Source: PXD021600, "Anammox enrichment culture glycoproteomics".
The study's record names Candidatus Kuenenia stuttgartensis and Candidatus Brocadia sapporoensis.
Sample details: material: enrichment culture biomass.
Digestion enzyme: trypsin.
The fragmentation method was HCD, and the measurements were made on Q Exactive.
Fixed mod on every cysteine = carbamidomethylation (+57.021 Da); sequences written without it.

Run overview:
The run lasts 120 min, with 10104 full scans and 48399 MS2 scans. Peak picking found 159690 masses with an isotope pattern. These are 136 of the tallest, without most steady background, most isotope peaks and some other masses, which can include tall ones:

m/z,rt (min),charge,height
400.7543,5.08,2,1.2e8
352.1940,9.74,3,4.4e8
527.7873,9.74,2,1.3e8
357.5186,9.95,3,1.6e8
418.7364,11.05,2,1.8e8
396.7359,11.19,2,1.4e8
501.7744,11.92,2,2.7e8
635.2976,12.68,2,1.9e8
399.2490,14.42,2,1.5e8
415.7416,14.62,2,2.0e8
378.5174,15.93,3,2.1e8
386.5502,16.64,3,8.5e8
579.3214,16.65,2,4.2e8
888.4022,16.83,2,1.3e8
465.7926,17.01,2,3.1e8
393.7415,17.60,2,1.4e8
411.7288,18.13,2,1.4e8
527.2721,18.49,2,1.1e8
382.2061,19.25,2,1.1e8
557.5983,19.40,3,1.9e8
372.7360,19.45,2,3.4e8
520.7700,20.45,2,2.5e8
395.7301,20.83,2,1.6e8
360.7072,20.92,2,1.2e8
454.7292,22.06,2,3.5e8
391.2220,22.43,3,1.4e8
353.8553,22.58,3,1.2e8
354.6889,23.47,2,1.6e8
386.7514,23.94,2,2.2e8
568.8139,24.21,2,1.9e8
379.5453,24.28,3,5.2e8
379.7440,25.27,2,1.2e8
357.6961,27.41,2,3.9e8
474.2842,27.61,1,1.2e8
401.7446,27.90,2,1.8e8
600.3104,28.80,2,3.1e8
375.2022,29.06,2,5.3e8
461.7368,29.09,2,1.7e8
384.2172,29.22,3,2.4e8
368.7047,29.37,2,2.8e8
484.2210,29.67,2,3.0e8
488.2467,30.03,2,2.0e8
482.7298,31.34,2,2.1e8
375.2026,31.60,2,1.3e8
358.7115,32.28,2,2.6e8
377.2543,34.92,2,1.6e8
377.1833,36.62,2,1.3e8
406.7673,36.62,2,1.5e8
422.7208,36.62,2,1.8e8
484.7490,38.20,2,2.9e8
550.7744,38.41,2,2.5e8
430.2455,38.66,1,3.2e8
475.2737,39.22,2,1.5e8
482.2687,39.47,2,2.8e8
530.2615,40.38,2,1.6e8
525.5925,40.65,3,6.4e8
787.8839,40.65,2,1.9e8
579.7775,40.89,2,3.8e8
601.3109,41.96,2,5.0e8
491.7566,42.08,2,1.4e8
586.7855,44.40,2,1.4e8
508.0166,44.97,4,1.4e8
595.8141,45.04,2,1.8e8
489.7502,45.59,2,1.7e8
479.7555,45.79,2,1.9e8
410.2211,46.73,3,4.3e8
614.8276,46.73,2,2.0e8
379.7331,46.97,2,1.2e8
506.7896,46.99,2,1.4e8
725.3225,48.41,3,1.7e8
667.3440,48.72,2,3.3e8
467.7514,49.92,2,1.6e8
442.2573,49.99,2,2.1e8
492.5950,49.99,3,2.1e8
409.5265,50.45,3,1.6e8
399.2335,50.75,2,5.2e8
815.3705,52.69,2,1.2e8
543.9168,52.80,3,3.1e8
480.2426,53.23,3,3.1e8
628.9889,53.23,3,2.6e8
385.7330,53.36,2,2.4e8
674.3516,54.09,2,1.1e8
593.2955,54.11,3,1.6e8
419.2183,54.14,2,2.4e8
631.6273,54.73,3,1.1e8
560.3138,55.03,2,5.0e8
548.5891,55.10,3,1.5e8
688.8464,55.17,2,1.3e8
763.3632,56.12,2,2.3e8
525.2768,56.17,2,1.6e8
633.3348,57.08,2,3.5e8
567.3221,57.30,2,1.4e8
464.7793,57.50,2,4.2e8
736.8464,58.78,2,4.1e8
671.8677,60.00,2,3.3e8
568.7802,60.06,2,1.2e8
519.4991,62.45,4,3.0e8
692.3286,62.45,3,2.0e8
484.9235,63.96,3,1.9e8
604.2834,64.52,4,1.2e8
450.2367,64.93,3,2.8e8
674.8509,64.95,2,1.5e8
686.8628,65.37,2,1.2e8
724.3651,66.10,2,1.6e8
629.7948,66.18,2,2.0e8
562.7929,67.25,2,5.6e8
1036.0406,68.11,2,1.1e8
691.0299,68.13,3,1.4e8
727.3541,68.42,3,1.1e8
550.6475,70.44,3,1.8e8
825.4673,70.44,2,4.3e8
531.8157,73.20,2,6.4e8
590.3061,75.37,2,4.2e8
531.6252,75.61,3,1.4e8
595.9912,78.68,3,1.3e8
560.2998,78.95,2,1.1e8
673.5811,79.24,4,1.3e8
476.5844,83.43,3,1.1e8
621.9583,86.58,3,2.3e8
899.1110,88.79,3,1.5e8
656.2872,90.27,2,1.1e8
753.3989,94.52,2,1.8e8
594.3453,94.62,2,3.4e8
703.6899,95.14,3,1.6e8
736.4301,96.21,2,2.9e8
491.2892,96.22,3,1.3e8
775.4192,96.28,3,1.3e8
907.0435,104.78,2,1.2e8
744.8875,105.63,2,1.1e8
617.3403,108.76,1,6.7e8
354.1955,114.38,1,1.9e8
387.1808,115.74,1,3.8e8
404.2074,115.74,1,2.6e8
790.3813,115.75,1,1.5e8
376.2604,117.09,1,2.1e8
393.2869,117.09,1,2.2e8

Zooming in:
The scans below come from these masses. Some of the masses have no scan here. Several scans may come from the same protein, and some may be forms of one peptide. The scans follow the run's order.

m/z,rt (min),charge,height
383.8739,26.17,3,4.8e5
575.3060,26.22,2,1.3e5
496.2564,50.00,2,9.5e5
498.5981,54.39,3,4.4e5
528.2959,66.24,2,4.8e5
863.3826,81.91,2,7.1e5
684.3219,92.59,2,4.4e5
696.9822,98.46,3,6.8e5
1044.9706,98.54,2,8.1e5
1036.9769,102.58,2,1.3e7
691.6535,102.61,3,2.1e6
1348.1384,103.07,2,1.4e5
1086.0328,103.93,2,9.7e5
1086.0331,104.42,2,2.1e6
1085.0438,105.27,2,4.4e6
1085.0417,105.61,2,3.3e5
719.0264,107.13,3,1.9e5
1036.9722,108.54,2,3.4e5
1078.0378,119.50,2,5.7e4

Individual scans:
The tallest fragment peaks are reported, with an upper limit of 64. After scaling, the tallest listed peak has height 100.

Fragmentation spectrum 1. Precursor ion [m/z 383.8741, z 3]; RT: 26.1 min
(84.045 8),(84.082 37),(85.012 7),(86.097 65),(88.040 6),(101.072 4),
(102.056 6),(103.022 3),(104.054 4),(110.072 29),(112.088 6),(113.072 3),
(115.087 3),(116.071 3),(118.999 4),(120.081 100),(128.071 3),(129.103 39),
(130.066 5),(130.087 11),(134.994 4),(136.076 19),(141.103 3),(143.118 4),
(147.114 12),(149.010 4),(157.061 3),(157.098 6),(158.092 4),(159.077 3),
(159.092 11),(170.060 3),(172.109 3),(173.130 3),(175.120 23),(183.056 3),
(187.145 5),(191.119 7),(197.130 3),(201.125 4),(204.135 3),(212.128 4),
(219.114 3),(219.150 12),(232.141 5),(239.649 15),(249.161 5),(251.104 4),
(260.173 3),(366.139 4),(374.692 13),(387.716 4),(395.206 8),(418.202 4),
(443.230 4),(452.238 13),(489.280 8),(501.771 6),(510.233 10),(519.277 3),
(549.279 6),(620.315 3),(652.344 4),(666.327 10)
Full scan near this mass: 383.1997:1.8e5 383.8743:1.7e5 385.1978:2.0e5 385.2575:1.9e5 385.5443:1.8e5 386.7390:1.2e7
Proposed sequence: FVESLRGEGR [confident]
Protein: 3'(2'),5'-bisphosphate nucleotidase CysQ (cysQ, Q1PWJ7, Kuenenia stuttgartiensis)
Ions assigned: 84.045 E-H2O immonium, 86.097 L/I immonium, 102.056 E immonium, 112.088 R-NH3 immonium, 120.081 F immonium, 158.092 y1-NH3, 175.120 y1, 219.150 a2, 232.141 y2, 387.716 y7^2, 418.202 y4, 443.230 y8-H2O^2, 452.238 y8^2, 501.771 y9^2

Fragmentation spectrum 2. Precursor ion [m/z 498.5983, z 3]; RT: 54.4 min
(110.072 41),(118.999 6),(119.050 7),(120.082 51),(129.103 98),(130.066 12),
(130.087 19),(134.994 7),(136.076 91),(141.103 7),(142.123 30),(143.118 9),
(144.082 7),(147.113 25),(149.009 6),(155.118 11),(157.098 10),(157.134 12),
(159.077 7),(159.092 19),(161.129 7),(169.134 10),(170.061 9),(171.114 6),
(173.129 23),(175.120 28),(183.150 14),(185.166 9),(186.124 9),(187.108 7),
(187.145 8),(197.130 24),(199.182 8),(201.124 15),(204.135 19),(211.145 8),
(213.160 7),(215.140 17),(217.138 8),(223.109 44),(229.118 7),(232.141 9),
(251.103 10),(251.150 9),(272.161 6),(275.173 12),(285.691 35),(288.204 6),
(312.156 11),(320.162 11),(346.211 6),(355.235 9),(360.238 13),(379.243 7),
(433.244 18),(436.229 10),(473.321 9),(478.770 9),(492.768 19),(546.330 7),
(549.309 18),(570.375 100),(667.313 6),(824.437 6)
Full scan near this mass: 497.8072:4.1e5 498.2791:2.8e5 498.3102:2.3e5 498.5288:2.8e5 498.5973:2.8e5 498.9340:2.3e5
Proposed sequence: YSQHLFTALSAAGK [confident]
Protein: 3'(2'),5'-bisphosphate nucleotidase CysQ (cysQ, Q1PWJ7, Kuenenia stuttgartiensis)
Ions assigned: 110.072 H immonium, 120.082 F immonium, 129.103 y1-H2O, 130.087 y1-NH3, 136.076 Y immonium, 147.113 y1, 186.124 y2-H2O, 187.108 y2-NH3, 204.135 y2, 223.109 a2, 251.103 b2, 272.161 int. ALS, 275.173 y3, 320.162 int. FTA, 346.211 y4, 433.244 y5, 546.330 y6, 549.309 y11-H2O^2

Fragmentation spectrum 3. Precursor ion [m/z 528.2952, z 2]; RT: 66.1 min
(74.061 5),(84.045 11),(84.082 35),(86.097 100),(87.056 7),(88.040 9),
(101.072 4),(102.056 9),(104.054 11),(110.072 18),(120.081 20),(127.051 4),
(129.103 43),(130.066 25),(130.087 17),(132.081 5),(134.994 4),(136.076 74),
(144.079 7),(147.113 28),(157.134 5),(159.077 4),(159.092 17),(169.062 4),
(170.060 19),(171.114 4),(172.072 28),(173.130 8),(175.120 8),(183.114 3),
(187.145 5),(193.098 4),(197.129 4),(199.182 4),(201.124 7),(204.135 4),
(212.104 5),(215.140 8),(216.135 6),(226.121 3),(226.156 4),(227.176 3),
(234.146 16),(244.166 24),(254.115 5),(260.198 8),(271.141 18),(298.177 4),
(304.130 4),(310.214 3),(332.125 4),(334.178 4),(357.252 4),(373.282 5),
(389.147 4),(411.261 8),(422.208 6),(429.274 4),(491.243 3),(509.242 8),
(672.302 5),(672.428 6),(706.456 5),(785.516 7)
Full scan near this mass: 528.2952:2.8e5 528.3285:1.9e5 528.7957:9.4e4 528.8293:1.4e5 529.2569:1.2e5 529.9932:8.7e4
Proposed sequence: EGYGYILLK [fairly confident]
Protein: mannose-1-phosphate guanylyltransferase (cpsB, A0A2C9CKK9, Kuenenia stuttgartiensis)
Ions assigned: 84.045 E-H2O immonium, 84.082 K-NH3 immonium, 86.097 L/I immonium, 102.056 a1, 129.103 y1-H2O, 130.087 y1-NH3, 136.076 Y immonium, 147.113 y1, 159.077 a2, 169.062 b2-H2O, 260.198 y2, 332.125 b3-H2O, 334.178 int. GYI, 373.282 y3, 389.147 b4-H2O, 706.456 y6
Another precursor seems to contribute: NGVLTITLPK [z=2] - 172.072 b2, 244.166 y2, 271.141 b3, 357.252 y3, 672.428 y6, 785.516 y7

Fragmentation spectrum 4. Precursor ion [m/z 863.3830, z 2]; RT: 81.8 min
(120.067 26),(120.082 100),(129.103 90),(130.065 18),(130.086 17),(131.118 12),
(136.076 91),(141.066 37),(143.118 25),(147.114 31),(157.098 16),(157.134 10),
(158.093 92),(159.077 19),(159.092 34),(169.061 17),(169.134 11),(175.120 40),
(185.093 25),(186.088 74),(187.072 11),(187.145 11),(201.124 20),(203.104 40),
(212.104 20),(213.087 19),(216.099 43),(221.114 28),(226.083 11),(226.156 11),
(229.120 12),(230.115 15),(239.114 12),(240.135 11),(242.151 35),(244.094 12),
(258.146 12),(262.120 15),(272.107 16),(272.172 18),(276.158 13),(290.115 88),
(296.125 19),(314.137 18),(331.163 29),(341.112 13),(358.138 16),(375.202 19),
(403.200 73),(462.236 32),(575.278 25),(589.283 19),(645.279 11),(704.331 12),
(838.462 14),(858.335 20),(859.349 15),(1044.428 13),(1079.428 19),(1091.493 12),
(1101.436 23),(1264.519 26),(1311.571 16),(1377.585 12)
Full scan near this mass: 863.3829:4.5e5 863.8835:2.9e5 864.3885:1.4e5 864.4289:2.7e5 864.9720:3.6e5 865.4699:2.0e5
Proposed sequence: NAGDFDTHWGYLQTT [confident]
Protein: Putative outer membrane protein (OMP) (KSMBR1_1628, Q1PZX1, Kuenenia stuttgartiensis)
Ions assigned: 120.067 y1, 120.082 F immonium, 136.076 Y immonium, 158.093 a2, 159.092 W immonium, 169.061 b2-NH3, 186.088 b2, 203.104 y2-H2O, 221.114 y2, 226.083 b3-NH3, 244.094 int. AGD, 331.163 y3-H2O, 341.112 b4-NH3, 358.138 b4, 462.236 int. GYLQ, 858.335 b8, 1044.428 b9, 1101.436 b10, 1264.519 b11, 1377.585 b12

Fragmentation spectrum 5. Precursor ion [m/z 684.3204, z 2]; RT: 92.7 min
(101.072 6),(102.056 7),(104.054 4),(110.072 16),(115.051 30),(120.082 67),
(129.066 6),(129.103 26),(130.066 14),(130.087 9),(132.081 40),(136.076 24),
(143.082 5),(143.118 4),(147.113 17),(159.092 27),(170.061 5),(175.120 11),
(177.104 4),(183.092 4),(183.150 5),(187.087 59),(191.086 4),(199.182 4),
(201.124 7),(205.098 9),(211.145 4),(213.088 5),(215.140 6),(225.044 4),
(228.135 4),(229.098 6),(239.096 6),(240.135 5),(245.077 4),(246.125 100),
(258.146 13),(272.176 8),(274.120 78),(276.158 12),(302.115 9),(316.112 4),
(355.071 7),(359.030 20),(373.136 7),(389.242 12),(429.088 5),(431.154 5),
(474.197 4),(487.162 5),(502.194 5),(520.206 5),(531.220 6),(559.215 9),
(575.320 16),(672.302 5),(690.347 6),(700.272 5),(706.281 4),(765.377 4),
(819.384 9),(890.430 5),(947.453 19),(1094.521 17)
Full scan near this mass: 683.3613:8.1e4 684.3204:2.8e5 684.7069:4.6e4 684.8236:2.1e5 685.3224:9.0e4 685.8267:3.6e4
Proposed sequence: SWFGAEDWIEK [confident]
Protein: Putative outer membrane protein (OMP) (KSMBR1_1628, Q1PZX1, Kuenenia stuttgartiensis)
Ions assigned: 101.072 int. GA-CO, 102.056 E immonium, 120.082 F immonium, 129.066 int. GA, 129.103 y1-H2O, 130.087 y1-NH3, 147.113 y1, 159.092 W immonium, 177.104 int. FG-CO, 205.098 int. FG, 245.077 int. ED, 246.125 a2, 258.146 y2-H2O, 274.120 b2, 276.158 y2, 302.115 int. DW, 373.136 int. GAED, 389.242 y3, 502.194 int. AEDW, 575.320 y4, 690.347 y5, 819.384 y6, 890.430 y7, 947.453 y8, 1094.521 y9

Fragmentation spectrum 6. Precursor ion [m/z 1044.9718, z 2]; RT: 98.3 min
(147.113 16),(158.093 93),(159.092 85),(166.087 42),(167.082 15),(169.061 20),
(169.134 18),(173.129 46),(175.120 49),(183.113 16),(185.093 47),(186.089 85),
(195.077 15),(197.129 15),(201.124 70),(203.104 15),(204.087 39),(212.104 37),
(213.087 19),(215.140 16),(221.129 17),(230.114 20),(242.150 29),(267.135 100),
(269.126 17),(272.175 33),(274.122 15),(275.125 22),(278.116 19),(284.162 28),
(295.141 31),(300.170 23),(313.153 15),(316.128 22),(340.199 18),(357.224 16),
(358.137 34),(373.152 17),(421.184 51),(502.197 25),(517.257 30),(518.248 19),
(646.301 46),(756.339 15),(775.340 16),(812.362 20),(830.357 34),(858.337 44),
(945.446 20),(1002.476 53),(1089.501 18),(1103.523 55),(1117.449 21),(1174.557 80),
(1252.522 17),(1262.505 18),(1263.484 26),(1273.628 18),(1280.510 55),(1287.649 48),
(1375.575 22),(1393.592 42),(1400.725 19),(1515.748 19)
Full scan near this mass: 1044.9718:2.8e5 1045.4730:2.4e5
Proposed sequence: NAGDFDTHW[Oxidation]GYLQTTVTF [tentative]
Protein: Putative outer membrane protein (OMP) (KSMBR1_1628, Q1PZX1, Kuenenia stuttgartiensis), if the peptide is right
Ions assigned: 158.093 a2, 159.092 W immonium, 166.087 y1, 169.061 b2-NH3, 186.089 b2, 267.135 y2, 358.137 b4, 858.337 b8, 1117.449 b10, 1262.505 b11-H2O, 1263.484 b11-NH3, 1280.510 b11, 1375.575 b12-H2O, 1393.592 b12

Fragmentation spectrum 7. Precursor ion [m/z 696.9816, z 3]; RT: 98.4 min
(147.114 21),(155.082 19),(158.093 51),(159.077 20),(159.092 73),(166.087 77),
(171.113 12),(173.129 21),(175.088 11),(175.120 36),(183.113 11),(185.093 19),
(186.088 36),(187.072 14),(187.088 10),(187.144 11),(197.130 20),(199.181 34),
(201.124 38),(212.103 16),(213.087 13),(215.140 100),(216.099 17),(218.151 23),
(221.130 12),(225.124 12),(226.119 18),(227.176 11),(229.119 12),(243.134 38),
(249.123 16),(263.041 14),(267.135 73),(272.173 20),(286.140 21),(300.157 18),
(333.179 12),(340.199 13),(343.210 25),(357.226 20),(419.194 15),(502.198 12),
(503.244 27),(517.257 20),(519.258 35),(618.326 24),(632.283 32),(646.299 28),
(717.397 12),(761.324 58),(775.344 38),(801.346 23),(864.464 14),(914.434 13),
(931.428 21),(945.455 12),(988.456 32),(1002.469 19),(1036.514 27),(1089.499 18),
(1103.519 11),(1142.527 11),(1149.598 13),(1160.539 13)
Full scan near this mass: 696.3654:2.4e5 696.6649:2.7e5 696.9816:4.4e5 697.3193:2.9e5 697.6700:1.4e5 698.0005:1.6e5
Proposed sequence: NAGDFDTHW[Oxidation]GYLQTTVTF [doubtful]
Protein: Putative outer membrane protein (OMP) (KSMBR1_1628, Q1PZX1, Kuenenia stuttgartiensis), if the peptide is right
Ions assigned: 158.093 a2, 159.092 W immonium, 166.087 y1, 186.088 b2, 249.123 y2-H2O, 267.135 y2, 761.324 b13^2

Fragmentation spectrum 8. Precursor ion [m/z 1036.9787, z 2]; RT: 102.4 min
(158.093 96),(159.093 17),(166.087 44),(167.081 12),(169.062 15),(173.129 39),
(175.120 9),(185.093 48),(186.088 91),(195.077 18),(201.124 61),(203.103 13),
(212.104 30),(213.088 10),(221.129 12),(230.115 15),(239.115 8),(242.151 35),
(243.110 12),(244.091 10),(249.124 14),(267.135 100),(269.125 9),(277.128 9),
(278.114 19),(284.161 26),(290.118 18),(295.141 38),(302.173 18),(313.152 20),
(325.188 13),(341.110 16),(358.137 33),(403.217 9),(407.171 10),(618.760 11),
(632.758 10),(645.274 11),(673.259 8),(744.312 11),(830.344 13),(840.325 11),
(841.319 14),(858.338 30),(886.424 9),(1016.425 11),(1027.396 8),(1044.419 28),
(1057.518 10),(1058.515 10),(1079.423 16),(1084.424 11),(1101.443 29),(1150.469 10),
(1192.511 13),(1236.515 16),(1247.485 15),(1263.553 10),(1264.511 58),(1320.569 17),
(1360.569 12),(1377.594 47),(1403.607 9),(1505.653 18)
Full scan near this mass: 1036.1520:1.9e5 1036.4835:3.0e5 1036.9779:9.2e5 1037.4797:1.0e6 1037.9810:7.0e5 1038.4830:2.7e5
Compared with scan 4, this peptide measures about 347.19 Da heavier. Shared peaks include that scan's b2, b4, b8, b9, b10, b11 and b12.
Proposed sequence: NAGDFDTHWGYLQTTVTF [confident]
Protein: Putative outer membrane protein (OMP) (KSMBR1_1628, Q1PZX1, Kuenenia stuttgartiensis)
Ions assigned: 158.093 a2, 159.093 W immonium, 166.087 y1, 169.062 b2-NH3, 173.129 int. TV-CO, 185.093 int. TT-H2O, 186.088 b2, 201.124 int. TV, 203.103 int. TT, 212.104 int. QT-H2O, 230.115 int. QT, 239.115 int. TH, 242.151 int. LQ, 243.110 b3, 249.124 y2-H2O, 267.135 y2, 284.161 int. TTV-H2O, 302.173 int. TTV, 341.110 b4-NH3, 358.137 b4, 403.217 int. TTVT, 407.171 int. WGY, 632.758 b11^2, 830.344 a8, 840.325 b8-H2O, 841.319 b8-NH3, 858.338 b8, 1016.425 a9, 1027.396 b9-NH3, 1044.419 b9, 1084.424 b10-NH3, 1101.443 b10, 1236.515 a11, 1247.485 b11-NH3, 1264.511 b11, 1360.569 b12-NH3, 1377.594 b12, 1505.653 b13

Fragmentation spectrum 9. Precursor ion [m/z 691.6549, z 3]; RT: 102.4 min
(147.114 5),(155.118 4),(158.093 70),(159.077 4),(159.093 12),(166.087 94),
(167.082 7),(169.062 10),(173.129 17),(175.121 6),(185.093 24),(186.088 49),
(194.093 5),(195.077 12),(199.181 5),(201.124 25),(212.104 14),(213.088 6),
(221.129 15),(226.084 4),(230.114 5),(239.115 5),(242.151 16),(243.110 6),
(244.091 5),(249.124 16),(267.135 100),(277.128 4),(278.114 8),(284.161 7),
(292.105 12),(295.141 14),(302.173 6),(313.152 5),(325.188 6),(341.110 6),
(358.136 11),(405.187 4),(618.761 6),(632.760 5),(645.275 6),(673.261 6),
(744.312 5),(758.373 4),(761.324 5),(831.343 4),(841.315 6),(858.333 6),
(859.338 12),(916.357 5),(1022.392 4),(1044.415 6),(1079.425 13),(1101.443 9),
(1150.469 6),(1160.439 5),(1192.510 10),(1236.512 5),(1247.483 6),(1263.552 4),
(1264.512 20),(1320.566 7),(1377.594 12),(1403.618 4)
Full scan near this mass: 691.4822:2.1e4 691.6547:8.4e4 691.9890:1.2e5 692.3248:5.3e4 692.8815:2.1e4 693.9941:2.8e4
The same neutral mass as scan 8, in a different charge state and at about the same time. Recurring here: that scan's b8, b9, b10, b11, b11^2, b12, y1 and y2.
Proposed sequence: NAGDFDTHWGYLQTTVTF [confident]
Protein: Putative outer membrane protein (OMP) (KSMBR1_1628, Q1PZX1, Kuenenia stuttgartiensis)
Ions assigned: 158.093 a2, 159.093 W immonium, 166.087 y1, 169.062 b2-NH3, 173.129 int. TV-CO, 186.088 b2, 201.124 int. TV, 212.104 int. QT-H2O, 226.084 b3-NH3, 230.114 int. QT, 239.115 int. TH, 242.151 int. LQ, 243.110 b3, 249.124 y2-H2O, 267.135 y2, 284.161 int. TTV-H2O, 302.173 int. TTV, 341.110 b4-NH3, 358.136 b4, 632.760 b11^2, 841.315 b8-NH3, 858.333 b8, 1044.415 b9, 1101.443 b10, 1236.512 a11, 1247.483 b11-NH3, 1264.512 b11, 1377.594 b12

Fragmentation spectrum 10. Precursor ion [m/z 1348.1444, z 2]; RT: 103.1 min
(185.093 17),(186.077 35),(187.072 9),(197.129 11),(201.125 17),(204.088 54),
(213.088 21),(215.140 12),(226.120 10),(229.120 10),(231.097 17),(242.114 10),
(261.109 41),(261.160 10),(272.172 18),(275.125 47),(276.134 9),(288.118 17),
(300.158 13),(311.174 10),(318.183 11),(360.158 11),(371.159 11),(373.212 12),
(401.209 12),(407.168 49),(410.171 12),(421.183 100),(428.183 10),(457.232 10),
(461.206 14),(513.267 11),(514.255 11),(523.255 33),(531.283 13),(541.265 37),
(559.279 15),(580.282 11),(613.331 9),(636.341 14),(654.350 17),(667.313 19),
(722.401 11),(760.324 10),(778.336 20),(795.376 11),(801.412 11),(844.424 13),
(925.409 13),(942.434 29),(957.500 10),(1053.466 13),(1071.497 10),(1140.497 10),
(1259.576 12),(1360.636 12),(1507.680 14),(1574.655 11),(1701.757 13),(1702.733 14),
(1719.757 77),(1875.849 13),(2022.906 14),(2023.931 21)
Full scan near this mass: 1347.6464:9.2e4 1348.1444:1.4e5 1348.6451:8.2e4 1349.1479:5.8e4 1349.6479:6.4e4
Proposed sequence: unassigned

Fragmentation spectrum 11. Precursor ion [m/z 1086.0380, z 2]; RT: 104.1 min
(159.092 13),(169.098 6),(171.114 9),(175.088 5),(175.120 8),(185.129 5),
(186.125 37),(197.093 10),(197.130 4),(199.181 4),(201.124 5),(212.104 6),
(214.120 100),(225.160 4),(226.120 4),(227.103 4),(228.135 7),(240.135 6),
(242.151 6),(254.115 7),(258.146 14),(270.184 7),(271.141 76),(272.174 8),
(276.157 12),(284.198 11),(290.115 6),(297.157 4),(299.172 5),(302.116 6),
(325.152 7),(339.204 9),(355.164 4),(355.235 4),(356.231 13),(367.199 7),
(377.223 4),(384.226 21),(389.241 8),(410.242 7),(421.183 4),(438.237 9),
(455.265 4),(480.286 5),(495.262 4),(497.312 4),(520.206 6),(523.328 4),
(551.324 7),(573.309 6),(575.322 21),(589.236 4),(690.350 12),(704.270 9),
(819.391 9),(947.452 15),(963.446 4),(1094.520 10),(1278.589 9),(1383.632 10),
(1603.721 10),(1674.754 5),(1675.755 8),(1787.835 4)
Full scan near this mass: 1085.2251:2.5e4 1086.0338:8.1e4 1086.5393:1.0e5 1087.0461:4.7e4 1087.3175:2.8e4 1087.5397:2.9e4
Relative to scan 5, this peptide measures about 803.44 Da heavier. Recurring here: that scan's y2, y3, y4, y5, y6, y8 and y9.
Proposed sequence: NVGILAGYSW[Oxidation]FGAEDWIEK [leaning]
Protein: Putative outer membrane protein (OMP) (KSMBR1_1628, Q1PZX1, Kuenenia stuttgartiensis), if the peptide is right
Ions assigned: 159.092 W immonium, 171.114 int. GI, 185.129 int. LA, 186.125 a2, 197.093 b2-NH3, 214.120 b2, 242.151 int. LAG, 254.115 b3-NH3, 258.146 y2-H2O, 270.184 int. VGI, 271.141 b3, 276.157 y2, 284.198 int. GIL, 290.115 int. SW[Oxidation], 302.116 int. DW, 355.235 int. GILA, 356.231 a4, 367.199 b4-NH3, 384.226 b4, 389.241 y3, 480.286 b5-NH3, 497.312 b5, 551.324 b6-NH3, 575.322 y4, 690.350 y5, 819.391 y6, 947.452 y8, 1094.520 y9, 1278.589 y10-H2O, 1383.632 y11, 1603.721 y13, 1674.754 y14, 1675.755 y14 13C, 1787.835 y15

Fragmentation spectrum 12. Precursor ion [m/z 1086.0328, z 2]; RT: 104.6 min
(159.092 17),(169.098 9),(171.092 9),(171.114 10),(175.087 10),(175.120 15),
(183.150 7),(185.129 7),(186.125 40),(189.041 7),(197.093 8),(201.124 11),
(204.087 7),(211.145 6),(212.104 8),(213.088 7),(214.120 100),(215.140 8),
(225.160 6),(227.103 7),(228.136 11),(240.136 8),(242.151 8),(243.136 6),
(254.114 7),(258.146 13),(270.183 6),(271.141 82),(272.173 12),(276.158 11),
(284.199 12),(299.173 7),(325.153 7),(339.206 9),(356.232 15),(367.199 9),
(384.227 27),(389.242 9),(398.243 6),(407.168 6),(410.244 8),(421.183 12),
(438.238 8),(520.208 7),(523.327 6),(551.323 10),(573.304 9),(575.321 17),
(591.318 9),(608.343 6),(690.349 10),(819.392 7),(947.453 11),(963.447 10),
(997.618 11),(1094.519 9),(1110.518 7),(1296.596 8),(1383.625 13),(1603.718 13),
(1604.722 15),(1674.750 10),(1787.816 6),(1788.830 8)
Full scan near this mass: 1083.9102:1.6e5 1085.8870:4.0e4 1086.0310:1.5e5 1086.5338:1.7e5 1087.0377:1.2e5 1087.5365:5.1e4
Against scan 5, the neutral mass is about 803.42 Da heavier. Recurring here: scan 5's y2, y3, y4, y5, y6, y8 and y9.
Proposed sequence: NVGILAGYSW[Oxidation]FGAEDWIEK [leaning]
Protein: Putative outer membrane protein (OMP) (KSMBR1_1628, Q1PZX1, Kuenenia stuttgartiensis), if the peptide is right
Ions assigned: 159.092 W immonium, 171.114 int. GI, 185.129 int. LA, 186.125 a2, 197.093 b2-NH3, 214.120 b2, 215.140 int. IE-CO, 242.151 int. LAG, 243.136 int. IE, 254.114 b3-NH3, 258.146 y2-H2O, 270.183 int. VGI, 271.141 b3, 276.158 y2, 284.199 int. GIL, 356.232 a4, 367.199 b4-NH3, 384.227 b4, 389.242 y3, 551.323 b6-NH3, 575.321 y4, 608.343 b7-NH3, 690.349 y5, 819.392 y6, 947.453 y8, 1094.519 y9, 1296.596 y10, 1383.625 y11, 1603.718 y13, 1604.722 y13 13C, 1674.750 y14

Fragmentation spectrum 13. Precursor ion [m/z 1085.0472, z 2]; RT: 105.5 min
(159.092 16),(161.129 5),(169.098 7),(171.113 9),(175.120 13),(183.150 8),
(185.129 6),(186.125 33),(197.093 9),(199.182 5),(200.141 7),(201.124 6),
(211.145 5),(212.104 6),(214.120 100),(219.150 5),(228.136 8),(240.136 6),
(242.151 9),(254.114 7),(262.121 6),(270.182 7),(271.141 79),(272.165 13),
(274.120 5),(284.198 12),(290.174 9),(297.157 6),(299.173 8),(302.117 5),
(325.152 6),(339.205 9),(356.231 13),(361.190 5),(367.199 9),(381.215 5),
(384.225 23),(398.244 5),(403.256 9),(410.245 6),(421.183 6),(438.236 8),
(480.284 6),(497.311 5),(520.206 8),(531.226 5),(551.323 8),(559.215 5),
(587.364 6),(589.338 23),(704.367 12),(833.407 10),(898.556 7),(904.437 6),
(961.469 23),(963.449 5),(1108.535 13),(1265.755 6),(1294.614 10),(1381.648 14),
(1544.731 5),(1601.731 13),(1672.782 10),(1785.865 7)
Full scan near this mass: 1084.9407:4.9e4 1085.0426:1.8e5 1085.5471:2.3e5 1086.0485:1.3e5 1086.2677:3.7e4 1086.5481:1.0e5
Proposed sequence: NVGILAGYSWFGAEDWIE[Methyl]K [tentative]; alternatively NVGILAGYSWFGAEDWIEK[Methyl] [doubtful]
The doubt is over which residue is modified.
Protein: Putative outer membrane protein (OMP) (KSMBR1_1628, Q1PZX1, Kuenenia stuttgartiensis)
Ions assigned under the best match: 159.092 W immonium, 171.113 int. GI, 185.129 int. LA, 186.125 a2, 197.093 b2-NH3, 214.120 b2, 242.151 int. LAG, 254.114 b3-NH3, 270.182 int. VGI, 271.141 b3, 272.165 y2-H2O, 274.120 int. SW, 284.198 int. GIL, 290.174 y2, 302.117 int. DW, 356.231 a4, 367.199 b4-NH3, 384.225 b4, 403.256 y3, 480.284 b5-NH3, 497.311 b5, 551.323 b6-NH3, 589.338 y4, 704.367 y5, 833.407 y6, 904.437 y7, 961.469 y8, 1108.535 y9, 1294.614 y10, 1381.648 y11, 1544.731 y12, 1601.731 y13, 1672.782 y14, 1785.865 y15

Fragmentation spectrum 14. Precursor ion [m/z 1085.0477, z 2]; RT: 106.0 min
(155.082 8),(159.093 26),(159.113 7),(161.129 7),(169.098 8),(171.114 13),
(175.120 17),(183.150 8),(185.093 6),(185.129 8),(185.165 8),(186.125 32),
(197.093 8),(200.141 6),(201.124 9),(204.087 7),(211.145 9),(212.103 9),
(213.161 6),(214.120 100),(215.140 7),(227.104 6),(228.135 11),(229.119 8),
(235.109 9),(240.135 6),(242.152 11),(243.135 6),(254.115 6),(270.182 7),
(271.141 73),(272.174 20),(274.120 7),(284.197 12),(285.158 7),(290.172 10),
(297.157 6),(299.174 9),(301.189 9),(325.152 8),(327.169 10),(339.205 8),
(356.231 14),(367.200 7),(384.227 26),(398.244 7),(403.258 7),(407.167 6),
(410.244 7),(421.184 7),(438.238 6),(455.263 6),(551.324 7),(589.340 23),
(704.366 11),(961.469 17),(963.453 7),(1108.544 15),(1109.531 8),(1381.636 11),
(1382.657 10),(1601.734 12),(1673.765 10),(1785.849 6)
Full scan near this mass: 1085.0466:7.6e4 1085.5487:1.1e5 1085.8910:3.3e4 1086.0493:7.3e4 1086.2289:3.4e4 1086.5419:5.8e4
Proposed sequence: NVGILAGYSWFGAEDWIE[Methyl]K [tentative]; alternatively NVGILAGYSWFGAEDWIEK[Methyl] [doubtful]
The doubt is over which residue is modified.
Protein: Putative outer membrane protein (OMP) (KSMBR1_1628, Q1PZX1, Kuenenia stuttgartiensis)
Ions assigned under the best match: 159.093 W immonium, 171.114 int. GI, 185.129 int. LA, 186.125 a2, 197.093 b2-NH3, 214.120 b2, 242.152 int. LAG, 254.115 b3-NH3, 270.182 int. VGI, 271.141 b3, 274.120 int. SW, 284.197 int. GIL, 290.172 y2, 356.231 a4, 367.200 b4-NH3, 384.227 b4, 403.258 y3, 551.324 b6-NH3, 589.340 y4, 704.366 y5, 961.469 y8, 1108.544 y9, 1381.636 y11, 1601.734 y13, 1785.849 y15

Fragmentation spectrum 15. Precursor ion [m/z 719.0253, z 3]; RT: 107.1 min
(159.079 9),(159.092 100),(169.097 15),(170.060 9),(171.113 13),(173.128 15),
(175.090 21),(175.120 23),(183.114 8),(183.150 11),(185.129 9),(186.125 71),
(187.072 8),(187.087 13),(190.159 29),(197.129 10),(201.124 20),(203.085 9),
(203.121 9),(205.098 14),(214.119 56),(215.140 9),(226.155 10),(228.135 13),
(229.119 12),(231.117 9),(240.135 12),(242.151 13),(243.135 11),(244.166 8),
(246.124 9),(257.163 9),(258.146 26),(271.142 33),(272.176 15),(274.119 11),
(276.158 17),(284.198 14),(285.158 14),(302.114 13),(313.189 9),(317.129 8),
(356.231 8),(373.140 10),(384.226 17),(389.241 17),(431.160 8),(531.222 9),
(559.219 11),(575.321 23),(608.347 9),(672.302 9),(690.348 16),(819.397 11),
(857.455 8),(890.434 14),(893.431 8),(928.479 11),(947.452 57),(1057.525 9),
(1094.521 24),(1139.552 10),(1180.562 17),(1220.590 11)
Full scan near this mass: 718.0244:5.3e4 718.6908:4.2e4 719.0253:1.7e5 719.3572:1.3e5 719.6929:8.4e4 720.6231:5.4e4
Relative to scan 5, the neutral mass is about 787.43 Da heavier. The peaks in common include that scan's y2, y3, y4, y5, y6, y7, y8 and y9.
Proposed sequence: NVGILAGYSWFGAEDWIEK [confident]
Protein: Putative outer membrane protein (OMP) (KSMBR1_1628, Q1PZX1, Kuenenia stuttgartiensis)
Ions assigned: 159.092 W immonium, 171.113 int. GI, 185.129 int. LA, 186.125 a2, 205.098 int. FG, 214.119 b2, 215.140 int. IE-CO, 242.151 int. LAG, 243.135 int. IE, 246.124 int. SW-CO, 258.146 y2-H2O, 271.142 b3, 274.119 int. SW, 276.158 y2, 284.198 int. GIL, 302.114 int. DW, 356.231 a4, 373.140 int. GAED, 384.226 b4, 389.241 y3, 431.160 int. EDW, 575.321 y4, 608.347 b7-NH3, 690.348 y5, 819.397 y6, 857.455 b9-H2O, 890.434 y7, 947.452 y8, 1094.521 y9

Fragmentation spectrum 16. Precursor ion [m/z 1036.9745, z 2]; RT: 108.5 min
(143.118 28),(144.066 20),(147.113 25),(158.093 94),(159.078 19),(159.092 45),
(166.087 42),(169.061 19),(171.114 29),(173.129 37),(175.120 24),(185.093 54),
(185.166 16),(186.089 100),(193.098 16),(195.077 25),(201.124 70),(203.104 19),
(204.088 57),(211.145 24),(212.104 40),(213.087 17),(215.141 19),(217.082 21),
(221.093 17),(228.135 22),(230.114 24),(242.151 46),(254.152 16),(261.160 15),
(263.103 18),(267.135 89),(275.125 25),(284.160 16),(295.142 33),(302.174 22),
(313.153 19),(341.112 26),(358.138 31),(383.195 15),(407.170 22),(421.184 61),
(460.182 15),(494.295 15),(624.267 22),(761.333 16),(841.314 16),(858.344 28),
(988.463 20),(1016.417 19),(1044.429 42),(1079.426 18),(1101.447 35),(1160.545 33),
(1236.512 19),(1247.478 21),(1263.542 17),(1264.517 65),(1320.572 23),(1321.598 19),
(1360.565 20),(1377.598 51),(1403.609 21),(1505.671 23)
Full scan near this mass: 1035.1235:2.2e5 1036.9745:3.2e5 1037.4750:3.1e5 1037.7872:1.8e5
Same precursor as scan 8, but 6 min later. The peaks in common include scan 8's b8, b9, b10, b11, b12, b13, y1 and y2.
Proposed sequence: NAGDFDTHWGYLQTTVTF [confident]
Protein: Putative outer membrane protein (OMP) (KSMBR1_1628, Q1PZX1, Kuenenia stuttgartiensis)
Ions assigned: 158.093 a2, 159.092 W immonium, 166.087 y1, 169.061 b2-NH3, 186.089 b2, 267.135 y2, 284.160 int. TTV-H2O, 302.174 int. TTV, 341.112 b4-NH3, 358.138 b4, 841.314 b8-NH3, 858.344 b8, 1044.429 b9, 1101.447 b10, 1236.512 a11, 1247.478 b11-NH3, 1264.517 b11, 1360.565 b12-NH3, 1377.598 b12, 1505.671 b13

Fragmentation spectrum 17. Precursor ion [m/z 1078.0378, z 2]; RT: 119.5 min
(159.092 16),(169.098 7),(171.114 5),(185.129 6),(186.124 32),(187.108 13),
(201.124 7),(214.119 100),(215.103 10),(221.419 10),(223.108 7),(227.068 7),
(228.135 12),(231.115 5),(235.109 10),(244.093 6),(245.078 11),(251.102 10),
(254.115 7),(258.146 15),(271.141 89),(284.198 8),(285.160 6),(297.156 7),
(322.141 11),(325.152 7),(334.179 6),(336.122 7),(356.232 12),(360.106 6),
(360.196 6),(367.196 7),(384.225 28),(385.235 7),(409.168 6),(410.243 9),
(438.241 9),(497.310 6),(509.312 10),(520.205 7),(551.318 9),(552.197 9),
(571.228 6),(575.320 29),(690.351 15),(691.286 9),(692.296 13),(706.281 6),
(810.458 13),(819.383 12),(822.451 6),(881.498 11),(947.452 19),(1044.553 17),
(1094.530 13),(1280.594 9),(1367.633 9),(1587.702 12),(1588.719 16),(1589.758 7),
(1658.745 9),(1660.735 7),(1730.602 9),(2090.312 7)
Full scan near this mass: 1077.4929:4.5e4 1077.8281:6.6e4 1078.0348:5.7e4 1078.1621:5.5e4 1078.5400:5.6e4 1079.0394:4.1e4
The same neutral mass as scan 15, in a different charge state, but 12 min later. The peaks in common include scan 15's b2, b3, b4, y4, y5, y6, y8 and y9.
Proposed sequence: NVGILAGYSWFGAEDWIEK [confident]
Protein: Putative outer membrane protein (OMP) (KSMBR1_1628, Q1PZX1, Kuenenia stuttgartiensis)
Ions assigned: 159.092 W immonium, 171.114 int. GI, 185.129 int. LA, 186.124 a2, 214.119 b2, 223.108 int. YS-CO, 227.068 int. ED-H2O, 245.078 int. ED, 251.102 int. YS, 254.115 b3-NH3, 258.146 y2-H2O, 271.141 b3, 284.198 int. GIL, 356.232 a4, 367.196 b4-NH3, 384.225 b4, 497.310 b5, 551.318 b6-NH3, 575.320 y4, 690.351 y5, 819.383 y6, 947.452 y8, 1094.530 y9, 1280.594 y10, 1367.633 y11, 1587.702 y13, 1588.719 y13 13C, 1658.745 y14

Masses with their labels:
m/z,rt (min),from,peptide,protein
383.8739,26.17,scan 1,FVESLRGEGR,cysQ
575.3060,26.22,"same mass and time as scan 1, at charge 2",FVESLRGEGR,cysQ
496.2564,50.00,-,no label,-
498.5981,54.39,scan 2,YSQHLFTALSAAGK,cysQ
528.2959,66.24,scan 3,EGYGYILLK,cpsB
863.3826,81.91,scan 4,NAGDFDTHWGYLQTT,Putative outer membrane protein (OMP) (Q1PZX1)
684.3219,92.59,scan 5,SWFGAEDWIEK,Putative outer membrane protein (OMP) (Q1PZX1)
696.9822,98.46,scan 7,NAGDFDTHW[Oxidation]GYLQTTVTF (only a guess),"Putative outer membrane protein (OMP) (Q1PZX1), if the peptide is right"
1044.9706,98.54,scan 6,NAGDFDTHW[Oxidation]GYLQTTVTF (only a guess),"Putative outer membrane protein (OMP) (Q1PZX1), if the peptide is right"
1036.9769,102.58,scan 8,NAGDFDTHWGYLQTTVTF,Putative outer membrane protein (OMP) (Q1PZX1)
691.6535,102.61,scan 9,NAGDFDTHWGYLQTTVTF,Putative outer membrane protein (OMP) (Q1PZX1)
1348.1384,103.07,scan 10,no label,-
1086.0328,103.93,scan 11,NVGILAGYSW[Oxidation]FGAEDWIEK (uncertain),"Putative outer membrane protein (OMP) (Q1PZX1), if the peptide is right"
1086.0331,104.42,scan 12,NVGILAGYSW[Oxidation]FGAEDWIEK (uncertain),"Putative outer membrane protein (OMP) (Q1PZX1), if the peptide is right"
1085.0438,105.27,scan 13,NVGILAGYSWFGAEDWIE[Methyl]K (site uncertain),Putative outer membrane protein (OMP) (Q1PZX1)
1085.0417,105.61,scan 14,NVGILAGYSWFGAEDWIE[Methyl]K (site uncertain),Putative outer membrane protein (OMP) (Q1PZX1)
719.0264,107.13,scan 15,NVGILAGYSWFGAEDWIEK,Putative outer membrane protein (OMP) (Q1PZX1)
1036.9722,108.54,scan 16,NAGDFDTHWGYLQTTVTF,Putative outer membrane protein (OMP) (Q1PZX1)
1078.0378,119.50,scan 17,NVGILAGYSWFGAEDWIEK,Putative outer membrane protein (OMP) (Q1PZX1)

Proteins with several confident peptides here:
- Scans 1 and 2: 2 peptides of 3'(2'),5'-bisphosphate nucleotidase CysQ (cysQ, Q1PWJ7, Kuenenia stuttgartiensis). These scans cover residues 6-19 and 214-223 of its 308 residues.
- Scans 4, 5, 8, 9, 13, 14, 15, 16 and 17: 4 peptides of Putative outer membrane protein (OMP) (KSMBR1_1628, Q1PZX1, Kuenenia stuttgartiensis). These scans cover residues 520-556 of its 556 residues. Scans 6, 7, 11 and 12 may belong here too.